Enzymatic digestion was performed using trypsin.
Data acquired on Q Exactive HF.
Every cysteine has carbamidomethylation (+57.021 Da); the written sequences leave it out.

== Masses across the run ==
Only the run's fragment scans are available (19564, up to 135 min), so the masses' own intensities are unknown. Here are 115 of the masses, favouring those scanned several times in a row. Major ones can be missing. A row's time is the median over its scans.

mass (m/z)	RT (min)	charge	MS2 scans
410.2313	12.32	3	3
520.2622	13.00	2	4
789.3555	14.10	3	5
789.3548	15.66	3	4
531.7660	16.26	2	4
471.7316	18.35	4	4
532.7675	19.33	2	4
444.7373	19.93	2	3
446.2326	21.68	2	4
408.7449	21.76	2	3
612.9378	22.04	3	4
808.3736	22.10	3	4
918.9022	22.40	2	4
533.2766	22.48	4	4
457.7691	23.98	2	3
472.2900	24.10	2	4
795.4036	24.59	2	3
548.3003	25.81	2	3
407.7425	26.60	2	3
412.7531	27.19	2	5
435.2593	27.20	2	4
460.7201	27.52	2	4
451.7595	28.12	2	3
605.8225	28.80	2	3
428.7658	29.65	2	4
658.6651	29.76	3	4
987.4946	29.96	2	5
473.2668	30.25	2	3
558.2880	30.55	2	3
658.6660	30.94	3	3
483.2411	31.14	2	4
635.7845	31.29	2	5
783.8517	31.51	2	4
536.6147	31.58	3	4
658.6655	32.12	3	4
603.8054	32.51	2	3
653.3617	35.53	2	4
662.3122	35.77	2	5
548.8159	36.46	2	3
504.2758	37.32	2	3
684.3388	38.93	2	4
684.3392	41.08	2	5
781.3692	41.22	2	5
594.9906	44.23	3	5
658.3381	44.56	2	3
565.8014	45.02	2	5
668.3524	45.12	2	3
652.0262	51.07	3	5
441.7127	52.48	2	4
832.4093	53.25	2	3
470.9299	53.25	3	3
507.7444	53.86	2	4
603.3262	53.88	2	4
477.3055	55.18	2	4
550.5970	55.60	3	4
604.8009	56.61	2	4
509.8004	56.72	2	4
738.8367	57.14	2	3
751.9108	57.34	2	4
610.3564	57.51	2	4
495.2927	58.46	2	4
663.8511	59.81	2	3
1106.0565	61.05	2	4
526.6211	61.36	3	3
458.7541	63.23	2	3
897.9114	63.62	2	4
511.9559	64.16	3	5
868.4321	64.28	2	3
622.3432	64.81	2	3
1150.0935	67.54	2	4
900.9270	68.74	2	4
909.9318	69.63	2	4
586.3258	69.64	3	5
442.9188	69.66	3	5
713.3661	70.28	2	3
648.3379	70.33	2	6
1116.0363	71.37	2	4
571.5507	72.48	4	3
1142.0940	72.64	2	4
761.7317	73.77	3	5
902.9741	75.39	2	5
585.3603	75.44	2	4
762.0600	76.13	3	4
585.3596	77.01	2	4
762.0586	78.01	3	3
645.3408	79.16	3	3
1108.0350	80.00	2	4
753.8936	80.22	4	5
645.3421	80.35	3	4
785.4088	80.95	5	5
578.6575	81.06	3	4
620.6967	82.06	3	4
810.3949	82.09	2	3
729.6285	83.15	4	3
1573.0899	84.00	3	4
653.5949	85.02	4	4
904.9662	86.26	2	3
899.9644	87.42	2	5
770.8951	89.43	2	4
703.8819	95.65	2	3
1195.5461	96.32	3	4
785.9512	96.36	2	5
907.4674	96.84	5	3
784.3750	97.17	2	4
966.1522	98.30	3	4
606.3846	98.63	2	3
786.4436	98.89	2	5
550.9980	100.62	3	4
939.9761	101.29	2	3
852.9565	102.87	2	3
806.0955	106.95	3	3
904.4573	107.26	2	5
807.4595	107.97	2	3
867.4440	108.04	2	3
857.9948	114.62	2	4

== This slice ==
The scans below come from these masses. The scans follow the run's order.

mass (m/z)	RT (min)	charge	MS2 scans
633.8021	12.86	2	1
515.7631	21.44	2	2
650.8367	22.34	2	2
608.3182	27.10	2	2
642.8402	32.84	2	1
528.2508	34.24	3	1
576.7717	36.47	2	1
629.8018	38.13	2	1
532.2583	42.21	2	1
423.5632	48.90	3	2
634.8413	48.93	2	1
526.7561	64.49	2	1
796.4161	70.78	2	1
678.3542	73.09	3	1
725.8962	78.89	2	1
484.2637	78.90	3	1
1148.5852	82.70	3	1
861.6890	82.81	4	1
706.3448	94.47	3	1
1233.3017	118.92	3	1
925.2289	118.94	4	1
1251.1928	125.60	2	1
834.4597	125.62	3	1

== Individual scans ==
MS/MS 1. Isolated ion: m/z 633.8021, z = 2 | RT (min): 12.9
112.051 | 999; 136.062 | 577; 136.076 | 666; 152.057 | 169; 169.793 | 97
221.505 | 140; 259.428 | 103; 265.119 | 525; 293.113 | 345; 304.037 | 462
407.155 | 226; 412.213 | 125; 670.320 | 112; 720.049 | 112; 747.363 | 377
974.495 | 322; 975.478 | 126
Assigned peaks: 747.363 [y6], 974.495 [y8], 293.113 [b2], 407.155 [b3], 265.119 [a2], 136.076 [Y immonium]
What it could be:
* YENLNTEQQK	0.90

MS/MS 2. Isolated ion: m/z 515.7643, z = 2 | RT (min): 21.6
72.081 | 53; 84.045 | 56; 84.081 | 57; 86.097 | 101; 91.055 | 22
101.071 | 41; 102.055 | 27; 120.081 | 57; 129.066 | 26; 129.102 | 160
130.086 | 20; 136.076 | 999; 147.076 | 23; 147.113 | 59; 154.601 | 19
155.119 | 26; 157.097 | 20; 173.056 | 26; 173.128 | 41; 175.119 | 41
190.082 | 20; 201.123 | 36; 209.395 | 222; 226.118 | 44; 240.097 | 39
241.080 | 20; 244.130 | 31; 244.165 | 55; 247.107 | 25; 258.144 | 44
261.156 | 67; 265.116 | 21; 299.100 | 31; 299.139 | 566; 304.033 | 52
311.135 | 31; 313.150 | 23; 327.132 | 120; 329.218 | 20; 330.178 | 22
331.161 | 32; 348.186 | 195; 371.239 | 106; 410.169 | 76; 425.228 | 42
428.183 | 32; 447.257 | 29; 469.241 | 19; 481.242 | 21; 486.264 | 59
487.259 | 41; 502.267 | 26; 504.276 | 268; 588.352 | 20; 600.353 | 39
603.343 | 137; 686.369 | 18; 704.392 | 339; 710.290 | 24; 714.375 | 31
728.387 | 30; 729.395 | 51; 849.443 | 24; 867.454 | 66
Assigned peaks: 147.113 [y1], 261.156 [y2], 348.186 [y3], 447.257 [y4], 504.276 [y5], 603.343 [y6], 704.392 [y7], 867.454 [y8], 327.132 [b2], 428.183 [b3], 129.102 [y1-H2O], 130.086 [y1-NH3], 244.130 [y2-NH3], 330.178 [y3-H2O], 331.161 [y3-NH3], 486.264 [y5-H2O], 849.443 [y8-H2O], 425.228 [y8-H2O++], 410.169 [b3-H2O], 299.139 [a2], 157.097 [int(VG)], 173.128 [int(TV-CO)], 201.123 [int(TV)], 247.107 [int(YT-H2O)], 258.144 [int(TVG)], 265.116 [int(YT)], 72.081 [V immonium], 84.081 [K-NH3 immonium], 136.076 [Y immonium]
What it could be:
* YYTVGVSNK	0.99

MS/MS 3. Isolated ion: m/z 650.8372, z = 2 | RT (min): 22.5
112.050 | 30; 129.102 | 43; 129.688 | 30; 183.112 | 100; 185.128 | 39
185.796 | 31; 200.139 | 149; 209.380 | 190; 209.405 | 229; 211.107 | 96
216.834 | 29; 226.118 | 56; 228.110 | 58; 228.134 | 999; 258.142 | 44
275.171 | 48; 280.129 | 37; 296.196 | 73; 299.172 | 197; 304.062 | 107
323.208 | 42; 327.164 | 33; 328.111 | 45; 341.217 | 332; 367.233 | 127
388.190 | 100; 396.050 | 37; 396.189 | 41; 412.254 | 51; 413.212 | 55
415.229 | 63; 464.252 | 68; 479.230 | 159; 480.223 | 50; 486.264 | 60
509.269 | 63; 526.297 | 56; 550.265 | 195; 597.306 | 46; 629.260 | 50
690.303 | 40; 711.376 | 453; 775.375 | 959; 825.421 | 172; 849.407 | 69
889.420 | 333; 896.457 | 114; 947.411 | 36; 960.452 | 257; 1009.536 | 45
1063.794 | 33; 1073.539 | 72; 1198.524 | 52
Assigned peaks: 275.171 [y2], 479.230 [y4], 550.265 [y5], 775.375 [y7], 388.190 [y7++], 889.420 [y8], 960.452 [y9], 1073.539 [y10], 228.134 [b2], 341.217 [b3], 412.254 [b4], 526.297 [b5], 129.102 [y1-H2O], 258.142 [y2-NH3], 415.229 [y4-CH4SO], 486.264 [y5-CH4SO], 711.376 [y7-CH4SO], 825.421 [y8-CH4SO], 896.457 [y9-CH4SO], 1009.536 [y10-CH4SO], 211.107 [b2-NH3], 323.208 [b3-H2O], 509.269 [b5-NH3], 200.139 [a2], 185.128 [int(LA)], 226.118 [int(PQ)], 299.172 [int(NLA)], 413.212 [int(NLAN)]
What it could be:
* LNLANPQAGM(+15.99)QK	0.99

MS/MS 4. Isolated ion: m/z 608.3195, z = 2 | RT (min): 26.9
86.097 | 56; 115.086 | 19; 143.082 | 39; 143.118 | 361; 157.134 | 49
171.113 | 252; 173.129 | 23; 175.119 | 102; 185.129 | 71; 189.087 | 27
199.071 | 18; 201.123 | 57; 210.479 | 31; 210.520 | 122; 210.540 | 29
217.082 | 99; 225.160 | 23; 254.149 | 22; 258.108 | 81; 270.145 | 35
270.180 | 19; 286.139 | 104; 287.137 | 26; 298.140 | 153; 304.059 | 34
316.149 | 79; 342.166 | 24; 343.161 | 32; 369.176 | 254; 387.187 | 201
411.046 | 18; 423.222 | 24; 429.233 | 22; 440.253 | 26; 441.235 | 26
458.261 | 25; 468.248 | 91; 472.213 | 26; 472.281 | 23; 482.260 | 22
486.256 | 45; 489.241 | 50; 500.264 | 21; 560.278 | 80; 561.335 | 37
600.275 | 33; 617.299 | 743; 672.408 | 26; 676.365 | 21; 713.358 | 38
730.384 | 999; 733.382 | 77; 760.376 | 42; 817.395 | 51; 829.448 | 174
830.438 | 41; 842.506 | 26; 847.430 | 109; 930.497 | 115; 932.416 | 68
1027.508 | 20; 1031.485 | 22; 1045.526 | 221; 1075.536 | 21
Assigned peaks: 175.119 [y1], 489.241 [y4], 560.278 [y5], 617.299 [y6], 730.384 [y7], 829.448 [y8], 930.497 [y9], 1045.526 [y10], 171.113 [b2], 286.139 [b3], 387.187 [b4], 486.256 [b5], 287.137 [y2-NH3], 472.213 [y4-NH3], 600.275 [y6-NH3], 713.358 [y7-NH3], 1027.508 [y10-H2O], 369.176 [b4-H2O], 468.248 [b5-H2O], 143.118 [a2], 458.261 [a5], 173.129 [int(TV-CO)], 189.087 [int(DT-CO)], 199.071 [int(DT-H2O)], 201.123 [int(TV)], 217.082 [int(DT)], 270.180 [int(VLG)], 298.140 [int(VDT-H2O)], 316.149 [int(VDT)], 429.233 [int(DTVL)], 86.097 [L/I immonium]
What it could be:
* AVDTVLGANAER	0.99

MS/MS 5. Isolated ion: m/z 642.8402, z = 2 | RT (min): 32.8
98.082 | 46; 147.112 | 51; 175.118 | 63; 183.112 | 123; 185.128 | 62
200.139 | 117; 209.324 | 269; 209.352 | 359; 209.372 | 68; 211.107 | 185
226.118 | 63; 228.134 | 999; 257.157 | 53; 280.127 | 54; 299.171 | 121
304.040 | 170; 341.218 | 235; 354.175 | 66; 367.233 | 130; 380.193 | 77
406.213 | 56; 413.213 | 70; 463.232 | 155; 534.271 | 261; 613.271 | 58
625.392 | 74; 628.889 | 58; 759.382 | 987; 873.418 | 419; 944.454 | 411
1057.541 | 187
Relative to scan 3, the neutral mass is about 15.99 Da lighter. The peaks in common include that scan's b2 and b3. Moved by the same mass, divided by the ion's charge: that scan's y4 to 463.232, y5 to 534.271, y7 to 759.382, y7++ to 380.193, y8 to 873.418.
Assigned peaks: 147.112 [y1], 406.213 [y3], 463.232 [y4], 534.271 [y5], 759.382 [y7], 380.193 [y7++], 873.418 [y8], 944.454 [y9], 1057.541 [y10], 228.134 [b2], 341.218 [b3], 211.107 [b2-NH3], 200.139 [a2], 185.128 [int(LA)], 226.118 [int(PQ)], 299.171 [int(NLA)], 354.175 [int(PQAG)], 413.213 [int(NLAN)], 613.271 [int(PQAGMQ)]
What it could be:
* LNLANPQAGMQK	0.99

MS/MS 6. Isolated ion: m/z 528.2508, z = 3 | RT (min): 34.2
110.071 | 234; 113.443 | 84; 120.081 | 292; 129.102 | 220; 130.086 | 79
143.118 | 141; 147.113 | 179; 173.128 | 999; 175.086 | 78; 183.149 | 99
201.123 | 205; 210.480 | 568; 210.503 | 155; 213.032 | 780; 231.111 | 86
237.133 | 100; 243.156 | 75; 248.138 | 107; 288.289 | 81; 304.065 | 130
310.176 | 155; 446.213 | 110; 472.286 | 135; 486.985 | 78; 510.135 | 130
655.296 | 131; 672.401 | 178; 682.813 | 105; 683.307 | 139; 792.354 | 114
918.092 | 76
Assigned peaks: 147.113 [y1], 310.176 [y2], 655.296 [y5], 792.354 [y6], 446.213 [y7++], 201.123 [b2], 129.102 [y1-H2O], 130.086 [y1-NH3], 682.813 [y11-H2O++], 683.307 [y11-NH3++], 173.128 [a2], 237.133 [int(VH)], 110.071 [H immonium], 120.081 [F immonium]
What it could be:
* SLQFTDVHSEEYK	0.99

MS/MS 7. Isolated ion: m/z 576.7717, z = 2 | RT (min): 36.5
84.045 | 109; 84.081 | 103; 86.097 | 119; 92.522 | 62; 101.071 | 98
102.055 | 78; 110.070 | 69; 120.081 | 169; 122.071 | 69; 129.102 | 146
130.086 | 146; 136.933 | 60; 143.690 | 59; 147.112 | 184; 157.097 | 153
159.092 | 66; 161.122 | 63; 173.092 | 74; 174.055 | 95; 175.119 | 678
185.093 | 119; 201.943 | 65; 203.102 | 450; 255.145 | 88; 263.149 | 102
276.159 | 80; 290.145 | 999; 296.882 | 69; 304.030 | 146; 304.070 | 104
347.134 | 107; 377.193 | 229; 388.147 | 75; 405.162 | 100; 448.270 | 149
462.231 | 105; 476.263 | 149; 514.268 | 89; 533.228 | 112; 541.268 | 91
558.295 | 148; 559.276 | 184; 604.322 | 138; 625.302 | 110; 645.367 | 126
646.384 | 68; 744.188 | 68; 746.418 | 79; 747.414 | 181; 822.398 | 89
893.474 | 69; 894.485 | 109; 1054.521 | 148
Assigned peaks: no assignments
What it could be: not identified

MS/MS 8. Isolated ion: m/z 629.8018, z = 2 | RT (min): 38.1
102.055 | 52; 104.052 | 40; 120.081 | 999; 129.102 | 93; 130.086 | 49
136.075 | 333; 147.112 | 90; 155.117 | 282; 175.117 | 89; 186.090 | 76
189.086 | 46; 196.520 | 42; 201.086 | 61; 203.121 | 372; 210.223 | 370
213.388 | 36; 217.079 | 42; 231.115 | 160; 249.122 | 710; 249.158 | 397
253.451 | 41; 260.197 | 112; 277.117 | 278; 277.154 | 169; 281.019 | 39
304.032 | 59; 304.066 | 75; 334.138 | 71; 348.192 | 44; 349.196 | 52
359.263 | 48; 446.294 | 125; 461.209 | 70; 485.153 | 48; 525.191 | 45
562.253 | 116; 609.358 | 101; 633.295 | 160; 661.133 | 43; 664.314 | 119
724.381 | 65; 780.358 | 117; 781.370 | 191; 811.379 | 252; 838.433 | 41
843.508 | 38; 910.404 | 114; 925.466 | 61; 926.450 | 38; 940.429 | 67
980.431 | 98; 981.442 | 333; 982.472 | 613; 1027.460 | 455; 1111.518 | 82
Assigned peaks: 147.112 [y1], 260.197 [y2], 359.263 [y3], 446.294 [y4], 609.358 [y5], 724.381 [y6], 838.433 [y7], 925.466 [y8], 982.472 [y9], 1111.518 [y10], 277.117 [b2], 334.138 [b3], 129.102 [y1-H2O], 130.086 [y1-NH3], 249.122 [a2], 102.055 [E immonium], 120.081 [F immonium], 136.075 [Y immonium]
What it could be:
* FEGSNDYSVLK	0.99

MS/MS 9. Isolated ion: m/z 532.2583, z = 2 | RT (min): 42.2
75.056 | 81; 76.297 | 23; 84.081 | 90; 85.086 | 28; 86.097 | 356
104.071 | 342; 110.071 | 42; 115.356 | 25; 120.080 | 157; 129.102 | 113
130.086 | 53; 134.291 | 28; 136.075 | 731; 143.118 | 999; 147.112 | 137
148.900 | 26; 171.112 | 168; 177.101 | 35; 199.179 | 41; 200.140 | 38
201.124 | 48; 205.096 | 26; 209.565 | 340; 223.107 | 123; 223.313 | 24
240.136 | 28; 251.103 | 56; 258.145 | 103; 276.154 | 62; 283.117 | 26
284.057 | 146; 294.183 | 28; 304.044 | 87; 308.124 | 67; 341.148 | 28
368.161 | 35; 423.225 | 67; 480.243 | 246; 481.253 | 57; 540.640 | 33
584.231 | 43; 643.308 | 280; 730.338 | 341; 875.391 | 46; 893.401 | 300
Assigned peaks: 147.112 [y1], 276.154 [y2], 423.225 [y3], 480.243 [y4], 643.308 [y5], 730.338 [y6], 893.401 [y7], 171.112 [b2], 129.102 [y1-H2O], 130.086 [y1-NH3], 258.145 [y2-H2O], 875.391 [y7-H2O], 143.118 [a2], 177.101 [int(GF-CO)], 205.096 [int(GF)], 223.107 [int(YS-CO)], 251.103 [int(YS)], 308.124 [int(SYG)], 368.161 [int(YGF)], 84.081 [K-NH3 immonium], 86.097 [L/I immonium], 120.080 [F immonium], 136.075 [Y immonium]
What it could be:
* GIYSYGFEK	0.99

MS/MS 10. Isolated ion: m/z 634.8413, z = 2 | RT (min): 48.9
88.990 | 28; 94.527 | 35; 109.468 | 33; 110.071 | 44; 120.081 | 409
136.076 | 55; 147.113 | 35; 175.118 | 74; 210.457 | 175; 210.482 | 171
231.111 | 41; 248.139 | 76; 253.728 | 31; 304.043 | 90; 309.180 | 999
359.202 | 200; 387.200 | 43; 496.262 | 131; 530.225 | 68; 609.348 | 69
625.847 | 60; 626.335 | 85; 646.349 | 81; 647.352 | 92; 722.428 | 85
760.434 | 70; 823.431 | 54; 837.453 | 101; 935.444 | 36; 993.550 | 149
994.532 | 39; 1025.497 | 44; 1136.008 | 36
Assigned peaks: 175.118 [y1], 359.202 [y3], 496.262 [y4], 609.348 [y5], 722.428 [y6], 837.453 [y7], 993.550 [y9], 530.225 [b5-NH3], 248.139 [a2], 110.071 [H immonium], 120.081 [F immonium]
What it could be:
* QFGVDILHPSR	0.99

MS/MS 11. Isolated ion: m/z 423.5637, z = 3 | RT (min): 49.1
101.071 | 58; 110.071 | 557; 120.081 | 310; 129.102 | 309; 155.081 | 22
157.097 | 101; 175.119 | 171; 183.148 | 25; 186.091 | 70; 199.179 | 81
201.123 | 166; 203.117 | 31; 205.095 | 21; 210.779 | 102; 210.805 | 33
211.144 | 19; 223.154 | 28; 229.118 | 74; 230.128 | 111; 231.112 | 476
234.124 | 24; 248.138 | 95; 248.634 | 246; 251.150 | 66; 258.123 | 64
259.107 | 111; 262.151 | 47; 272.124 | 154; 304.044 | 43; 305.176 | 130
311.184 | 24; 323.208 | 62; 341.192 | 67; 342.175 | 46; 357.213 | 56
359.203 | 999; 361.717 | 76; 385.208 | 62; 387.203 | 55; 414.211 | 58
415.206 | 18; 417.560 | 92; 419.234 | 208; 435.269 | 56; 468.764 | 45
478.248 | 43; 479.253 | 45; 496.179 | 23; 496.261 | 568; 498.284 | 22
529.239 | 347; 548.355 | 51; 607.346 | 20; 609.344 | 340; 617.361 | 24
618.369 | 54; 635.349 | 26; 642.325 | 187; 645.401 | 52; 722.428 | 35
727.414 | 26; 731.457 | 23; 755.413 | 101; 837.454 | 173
Same neutral mass as scan 10, in a different charge state and at about the same time. The peaks in common include that scan's y1, y3, y4, y5, y6 and y7.
Assigned peaks: 175.119 [y1], 262.151 [y2], 359.203 [y3], 496.261 [y4], 248.634 [y4++], 609.344 [y5], 305.176 [y5++], 722.428 [y6], 361.717 [y6++], 837.454 [y7], 419.234 [y7++], 468.764 [y8++], 341.192 [y3-H2O], 342.175 [y3-NH3], 478.248 [y4-H2O], 258.123 [b2-H2O], 259.107 [b2-NH3], 414.211 [b4-H2O], 529.239 [b5-H2O], 642.325 [b6-H2O], 755.413 [b7-H2O], 101.071 [a1], 248.138 [a2], 417.560 [p-H2O+++], 129.102 [int(GV-CO)], 157.097 [int(GV)], 201.123 [int(DI-CO)], 205.095 [int(FG)], 223.154 [int(LH-CO)], 229.118 [int(DI)], 251.150 [int(LH)], 272.124 [int(GVD)], 385.208 [int(GVDI)], 110.071 [H immonium], 120.081 [F immonium]
What it could be:
* QFGVDILHPSR	0.99

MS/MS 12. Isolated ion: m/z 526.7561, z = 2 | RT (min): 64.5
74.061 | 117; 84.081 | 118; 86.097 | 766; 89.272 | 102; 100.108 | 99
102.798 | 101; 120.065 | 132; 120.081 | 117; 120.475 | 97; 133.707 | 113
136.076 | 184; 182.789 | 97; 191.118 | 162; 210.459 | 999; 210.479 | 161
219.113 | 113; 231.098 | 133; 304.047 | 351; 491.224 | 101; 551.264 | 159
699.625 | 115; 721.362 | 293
Assigned peaks: 721.362 [y6], 231.098 [b2], 74.061 [a1], 84.081 [K-NH3 immonium]
What it could be:
* TETVKDM(+15.99)GR	0.90

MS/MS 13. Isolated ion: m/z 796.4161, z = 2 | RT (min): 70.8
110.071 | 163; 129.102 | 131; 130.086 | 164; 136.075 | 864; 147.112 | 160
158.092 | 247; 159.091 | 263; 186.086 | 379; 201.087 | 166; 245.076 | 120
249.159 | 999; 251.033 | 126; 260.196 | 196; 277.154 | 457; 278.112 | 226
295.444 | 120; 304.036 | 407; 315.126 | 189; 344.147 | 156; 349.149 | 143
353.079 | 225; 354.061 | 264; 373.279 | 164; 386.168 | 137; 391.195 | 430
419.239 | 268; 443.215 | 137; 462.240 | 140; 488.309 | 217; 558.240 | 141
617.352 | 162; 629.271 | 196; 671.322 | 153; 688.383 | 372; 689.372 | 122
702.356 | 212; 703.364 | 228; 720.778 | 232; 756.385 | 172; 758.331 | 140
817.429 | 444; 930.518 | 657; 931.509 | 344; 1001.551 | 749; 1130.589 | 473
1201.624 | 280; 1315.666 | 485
Assigned peaks: 147.112 [y1], 260.196 [y2], 373.279 [y3], 488.309 [y4], 617.352 [y5], 688.383 [y6], 817.429 [y7], 930.518 [y8], 1001.551 [y9], 1130.589 [y10], 1201.624 [y11], 1315.666 [y12], 277.154 [b2], 391.195 [b3], 462.240 [b4], 129.102 [y1-H2O], 130.086 [y1-NH3], 249.159 [a2], 158.092 [int(NA-CO)], 186.086 [int(NA)], 201.087 [int(AE)], 245.076 [int(ED)], 278.112 [int(YN)], 349.149 [int(YNA)], 386.168 [int(NAEA)], 136.075 [Y immonium]
What it could be:
* LYNAEALEAEDILK	0.99
Another precursor seems to contribute: VDEVLSM(+15.99)VPADPFR (2+), giving 344.147 [b3], 419.239 [y3], 443.215 [b4], 702.356 [y6]

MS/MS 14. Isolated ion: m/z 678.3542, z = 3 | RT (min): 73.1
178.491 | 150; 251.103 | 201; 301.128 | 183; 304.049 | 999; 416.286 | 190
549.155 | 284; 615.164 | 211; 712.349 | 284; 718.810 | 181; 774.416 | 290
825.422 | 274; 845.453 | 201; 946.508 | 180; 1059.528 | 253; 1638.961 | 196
Assigned peaks: 416.286 [y4], 774.416 [y7], 845.453 [y8], 946.508 [y9], 301.128 [b2], 712.349 [b6], 825.422 [b7]
What it could be:
* YHVPTNLVYTAGWDGIVK	0.90

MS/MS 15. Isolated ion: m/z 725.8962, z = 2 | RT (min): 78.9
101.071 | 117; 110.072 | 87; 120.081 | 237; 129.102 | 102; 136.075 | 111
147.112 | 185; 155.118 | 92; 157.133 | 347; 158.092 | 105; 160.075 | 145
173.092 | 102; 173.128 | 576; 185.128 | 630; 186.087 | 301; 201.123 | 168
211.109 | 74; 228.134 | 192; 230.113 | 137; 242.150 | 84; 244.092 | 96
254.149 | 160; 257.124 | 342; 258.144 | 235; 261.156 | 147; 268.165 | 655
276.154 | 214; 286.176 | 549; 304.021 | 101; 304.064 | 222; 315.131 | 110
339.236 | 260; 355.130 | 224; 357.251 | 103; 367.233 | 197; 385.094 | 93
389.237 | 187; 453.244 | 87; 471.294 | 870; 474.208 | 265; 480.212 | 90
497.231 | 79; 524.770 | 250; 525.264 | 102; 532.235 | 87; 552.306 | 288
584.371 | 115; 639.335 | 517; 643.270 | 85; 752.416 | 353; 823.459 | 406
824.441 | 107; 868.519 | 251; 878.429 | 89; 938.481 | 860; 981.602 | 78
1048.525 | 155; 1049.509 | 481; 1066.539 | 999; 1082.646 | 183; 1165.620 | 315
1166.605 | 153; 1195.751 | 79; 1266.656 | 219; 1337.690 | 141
Assigned peaks: 147.112 [y1], 276.154 [y2], 389.237 [y3], 552.306 [y4], 639.335 [y5], 752.416 [y6], 823.459 [y7], 938.481 [y8], 1066.539 [y9], 1165.620 [y10], 1266.656 [y11], 1337.690 [y12], 185.128 [b2], 286.176 [b3], 129.102 [y1-H2O], 258.144 [y2-H2O], 1048.525 [y9-H2O], 1049.509 [y9-NH3], 524.770 [y9-H2O++], 525.264 [y9-NH3++], 268.165 [b3-H2O], 367.233 [b4-H2O], 157.133 [a2], 173.092 [int(AT)], 173.128 [int(TV-CO)], 201.123 [int(TV)], 228.134 [int(VQ)], 244.092 [int(QD)], 315.131 [int(QDA)], 101.071 [Q immonium], 136.075 [Y immonium]
What it could be:
* IATVQDALSYIEK	0.99
Another precursor seems to contribute: NAALTIGNILPLNK (2+), giving 186.087 [b2], 257.124 [b3], 261.156 [y2], 471.294 [y4], 868.519 [y8], 981.602 [y9]

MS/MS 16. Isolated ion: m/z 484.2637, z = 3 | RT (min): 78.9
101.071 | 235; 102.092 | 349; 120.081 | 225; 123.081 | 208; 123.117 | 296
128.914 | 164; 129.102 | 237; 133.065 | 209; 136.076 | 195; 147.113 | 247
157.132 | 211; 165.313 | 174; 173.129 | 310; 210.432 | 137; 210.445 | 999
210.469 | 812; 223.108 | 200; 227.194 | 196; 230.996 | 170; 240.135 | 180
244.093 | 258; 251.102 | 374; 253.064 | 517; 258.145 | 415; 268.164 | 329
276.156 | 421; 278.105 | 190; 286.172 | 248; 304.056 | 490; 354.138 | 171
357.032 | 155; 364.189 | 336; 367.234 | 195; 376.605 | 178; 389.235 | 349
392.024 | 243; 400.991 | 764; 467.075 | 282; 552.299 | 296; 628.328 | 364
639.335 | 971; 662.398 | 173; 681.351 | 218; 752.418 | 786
The same neutral mass as scan 15, in a different charge state and at about the same time. The peaks in common include that scan's b3, y1, y2, y3, y4, y5 and y6.
Assigned peaks: 147.113 [y1], 276.156 [y2], 389.235 [y3], 552.299 [y4], 639.335 [y5], 752.418 [y6], 286.172 [b3], 628.328 [b6], 129.102 [y1-H2O], 258.145 [y2-H2O], 268.164 [b3-H2O], 367.234 [b4-H2O], 681.351 [b7-H2O], 157.132 [a2], 364.189 [int(LSY)], 101.071 [Q immonium], 136.076 [Y immonium]
What it could be:
* IATVQDALSYIEK	0.99

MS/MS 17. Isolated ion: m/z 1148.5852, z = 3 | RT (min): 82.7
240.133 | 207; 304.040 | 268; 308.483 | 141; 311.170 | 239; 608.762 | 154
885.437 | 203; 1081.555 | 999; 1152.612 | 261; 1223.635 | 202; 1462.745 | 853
Assigned peaks: 885.437 [y11], 1081.555 [y13], 1152.612 [y14], 1223.635 [y15], 1462.745 [y18], 240.133 [int(AAP)], 311.170 [int(AAAP)]
What it could be:
* ALQGQNIADLISNAGACAAAAPAAAAPVAGGDAGAAPAK	0.60

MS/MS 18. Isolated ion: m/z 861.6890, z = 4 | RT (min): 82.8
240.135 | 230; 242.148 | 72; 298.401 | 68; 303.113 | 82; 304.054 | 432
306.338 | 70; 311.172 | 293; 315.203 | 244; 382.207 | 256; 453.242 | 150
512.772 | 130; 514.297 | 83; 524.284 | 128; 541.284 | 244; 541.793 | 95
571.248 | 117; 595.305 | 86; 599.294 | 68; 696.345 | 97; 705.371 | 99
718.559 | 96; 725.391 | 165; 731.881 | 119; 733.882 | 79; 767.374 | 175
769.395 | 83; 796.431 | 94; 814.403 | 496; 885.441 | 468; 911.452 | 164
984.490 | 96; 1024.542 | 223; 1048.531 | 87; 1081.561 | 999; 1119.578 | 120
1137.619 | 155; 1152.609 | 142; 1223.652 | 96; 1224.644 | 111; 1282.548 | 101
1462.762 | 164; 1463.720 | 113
Assigned peaks: 315.203 [y3], 514.297 [y6], 814.403 [y10], 885.441 [y11], 1081.561 [y13], 541.284 [y13++], 1152.609 [y14], 1223.652 [y15], 1462.762 [y18], 731.881 [y18++], 725.391 [b7], 796.431 [b8], 911.452 [b9], 1024.542 [b10], 1137.619 [b11], 1224.644 [b12], 240.135 [int(AAP)], 242.148 [int(LQ)], 303.113 [int(ACA)], 311.172 [int(AAAP)], 382.207 [int(PAAAA)]
What it could be:
* ALQGQNIADLISNAGACAAAAPAAAAPVAGGDAGAAPAK	0.90

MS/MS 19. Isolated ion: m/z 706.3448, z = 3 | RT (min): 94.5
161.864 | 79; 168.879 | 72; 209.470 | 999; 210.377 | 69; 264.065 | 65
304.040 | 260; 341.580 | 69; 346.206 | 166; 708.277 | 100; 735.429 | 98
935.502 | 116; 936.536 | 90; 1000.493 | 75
Assigned peaks: 346.206 [y3], 735.429 [y6], 935.502 [y8], 708.277 [b6]
What it could be:
* QVSYDDFQQAAEYLIAQK	0.60

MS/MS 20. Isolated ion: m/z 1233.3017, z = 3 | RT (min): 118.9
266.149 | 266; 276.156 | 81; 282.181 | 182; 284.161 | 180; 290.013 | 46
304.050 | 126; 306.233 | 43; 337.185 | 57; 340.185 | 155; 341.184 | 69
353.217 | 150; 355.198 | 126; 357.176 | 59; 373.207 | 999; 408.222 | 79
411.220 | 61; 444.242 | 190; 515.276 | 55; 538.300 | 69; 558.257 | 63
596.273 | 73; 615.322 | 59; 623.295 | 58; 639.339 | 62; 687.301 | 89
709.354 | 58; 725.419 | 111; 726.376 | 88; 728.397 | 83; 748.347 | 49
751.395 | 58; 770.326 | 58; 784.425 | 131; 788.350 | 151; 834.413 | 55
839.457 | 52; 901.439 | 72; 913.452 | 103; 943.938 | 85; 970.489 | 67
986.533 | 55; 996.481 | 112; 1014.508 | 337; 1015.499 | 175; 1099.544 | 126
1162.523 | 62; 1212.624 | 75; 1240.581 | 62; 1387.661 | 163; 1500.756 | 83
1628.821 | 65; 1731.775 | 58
Assigned peaks: 276.156 [y3], 373.207 [y4], 444.242 [y5], 515.276 [y6], 725.419 [y8], 784.425 [b7], 913.452 [b8], 1014.508 [b9], 1240.581 [b11], 1387.661 [b12], 1500.756 [b13], 1628.821 [b14], 355.198 [y4-H2O], 996.481 [b9-H2O], 266.149 [int(PSV-H2O)], 282.181 [int(PIA)], 284.161 [int(PSV)], 340.185 [int(PLE)], 353.217 [int(PIAA)], 357.176 [int(NEI)], 411.220 [int(PLEA)], 558.257 [int(PLEAM(+15.99))], 687.301 [int(PLEAM(+15.99)E)], 728.397 [int(PEFLQL)]
What it could be:
* LLPLEAM(+15.99)ETPEFLQLQNEISSSLSTGQPIAAPSVA	0.90

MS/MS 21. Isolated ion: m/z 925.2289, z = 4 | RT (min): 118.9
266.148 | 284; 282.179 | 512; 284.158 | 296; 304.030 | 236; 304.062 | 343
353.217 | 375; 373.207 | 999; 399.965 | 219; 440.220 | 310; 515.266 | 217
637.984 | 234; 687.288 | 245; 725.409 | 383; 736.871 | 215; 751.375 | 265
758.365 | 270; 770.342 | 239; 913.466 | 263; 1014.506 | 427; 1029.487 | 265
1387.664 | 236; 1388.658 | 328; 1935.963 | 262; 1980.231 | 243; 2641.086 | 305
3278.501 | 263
Same neutral mass as scan 20, in a different charge state and at about the same time. Recurring here: scan 20's b8, b9, b12, y4 and y8.
Assigned peaks: 373.207 [y4], 725.409 [y8], 913.466 [b8], 1014.506 [b9], 1387.664 [b12], 266.148 [int(PSV-H2O)], 282.179 [int(PIA)], 284.158 [int(PSV)], 353.217 [int(PIAA)], 1388.658 [b12 13C]
What it could be:
* LLPLEAM(+15.99)ETPEFLQLQNEISSSLSTGQPIAAPSVA	0.60

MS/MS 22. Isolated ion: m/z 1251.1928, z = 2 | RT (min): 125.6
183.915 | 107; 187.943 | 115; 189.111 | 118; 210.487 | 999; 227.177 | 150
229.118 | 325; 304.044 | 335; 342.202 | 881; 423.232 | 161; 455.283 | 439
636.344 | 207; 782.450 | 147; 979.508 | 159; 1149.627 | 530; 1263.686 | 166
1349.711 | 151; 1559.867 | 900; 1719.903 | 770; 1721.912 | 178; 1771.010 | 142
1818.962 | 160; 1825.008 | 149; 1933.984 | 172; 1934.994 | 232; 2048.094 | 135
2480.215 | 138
Assigned peaks: 423.232 [y3], 636.344 [y6], 979.508 [y9], 1149.627 [y11], 1349.711 [y13], 1559.867 [y15], 1719.903 [y16], 1818.962 [y17], 1933.984 [y18], 229.118 [b2], 342.202 [b3], 455.283 [b4], 782.450 [b7], 1934.994 [y18 13C]
What it could be:
* DLLLLDVCPLSLGIETLGGVFTR	0.99

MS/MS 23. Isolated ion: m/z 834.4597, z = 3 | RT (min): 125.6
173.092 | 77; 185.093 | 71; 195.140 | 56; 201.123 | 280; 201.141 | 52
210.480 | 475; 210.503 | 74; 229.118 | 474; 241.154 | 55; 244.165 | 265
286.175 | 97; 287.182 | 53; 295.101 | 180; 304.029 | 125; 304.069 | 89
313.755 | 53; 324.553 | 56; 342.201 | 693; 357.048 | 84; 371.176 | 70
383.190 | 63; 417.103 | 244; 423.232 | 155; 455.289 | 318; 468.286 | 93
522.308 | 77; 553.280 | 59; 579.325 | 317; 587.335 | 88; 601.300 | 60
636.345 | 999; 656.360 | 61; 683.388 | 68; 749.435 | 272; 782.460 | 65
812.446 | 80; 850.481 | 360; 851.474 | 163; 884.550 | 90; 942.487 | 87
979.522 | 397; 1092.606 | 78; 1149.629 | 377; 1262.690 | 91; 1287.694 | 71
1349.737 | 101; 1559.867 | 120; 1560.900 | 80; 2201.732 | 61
The same neutral mass as scan 22, at another charge and at about the same time. Recurring here: scan 22's b4, b7, y3, y6, y9, y11, y13 and y15.
Assigned peaks: 423.232 [y3], 522.308 [y4], 579.325 [y5], 636.345 [y6], 749.435 [y7], 850.481 [y8], 979.522 [y9], 1092.606 [y10], 1149.629 [y11], 1262.690 [y12], 1349.737 [y13], 1559.867 [y15], 229.118 [b2], 342.201 [b3], 455.289 [b4], 683.388 [b6], 782.460 [b7], 942.487 [b8], 201.123 [a2], 371.176 [int(CPL)]
What it could be:
* DLLLLDVCPLSLGIETLGGVFTR	0.99

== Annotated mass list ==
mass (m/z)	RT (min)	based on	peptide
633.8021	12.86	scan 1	YENLNTEQQK
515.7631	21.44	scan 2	YYTVGVSNK
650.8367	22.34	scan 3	LNLANPQAGM(+15.99)QK
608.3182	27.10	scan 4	AVDTVLGANAER
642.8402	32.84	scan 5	LNLANPQAGMQK
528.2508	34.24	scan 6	SLQFTDVHSEEYK
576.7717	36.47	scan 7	unassigned
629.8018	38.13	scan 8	FEGSNDYSVLK
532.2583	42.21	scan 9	GIYSYGFEK
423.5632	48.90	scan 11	QFGVDILHPSR
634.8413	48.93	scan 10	QFGVDILHPSR
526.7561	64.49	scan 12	TETVKDM(+15.99)GR
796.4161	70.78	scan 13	LYNAEALEAEDILK
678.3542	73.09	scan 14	YHVPTNLVYTAGWDGIVK
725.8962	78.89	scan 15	IATVQDALSYIEK
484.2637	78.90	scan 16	IATVQDALSYIEK
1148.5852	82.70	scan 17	ALQGQNIADLISNAGACAAAAPAAAAPVAGGDAGAAPAK (uncertain)
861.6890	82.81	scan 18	ALQGQNIADLISNAGACAAAAPAAAAPVAGGDAGAAPAK
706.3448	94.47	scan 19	QVSYDDFQQAAEYLIAQK (uncertain)
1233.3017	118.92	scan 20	LLPLEAM(+15.99)ETPEFLQLQNEISSSLSTGQPIAAPSVA
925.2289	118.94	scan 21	LLPLEAM(+15.99)ETPEFLQLQNEISSSLSTGQPIAAPSVA (uncertain)
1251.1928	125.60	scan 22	DLLLLDVCPLSLGIETLGGVFTR
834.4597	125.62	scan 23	DLLLLDVCPLSLGIETLGGVFTR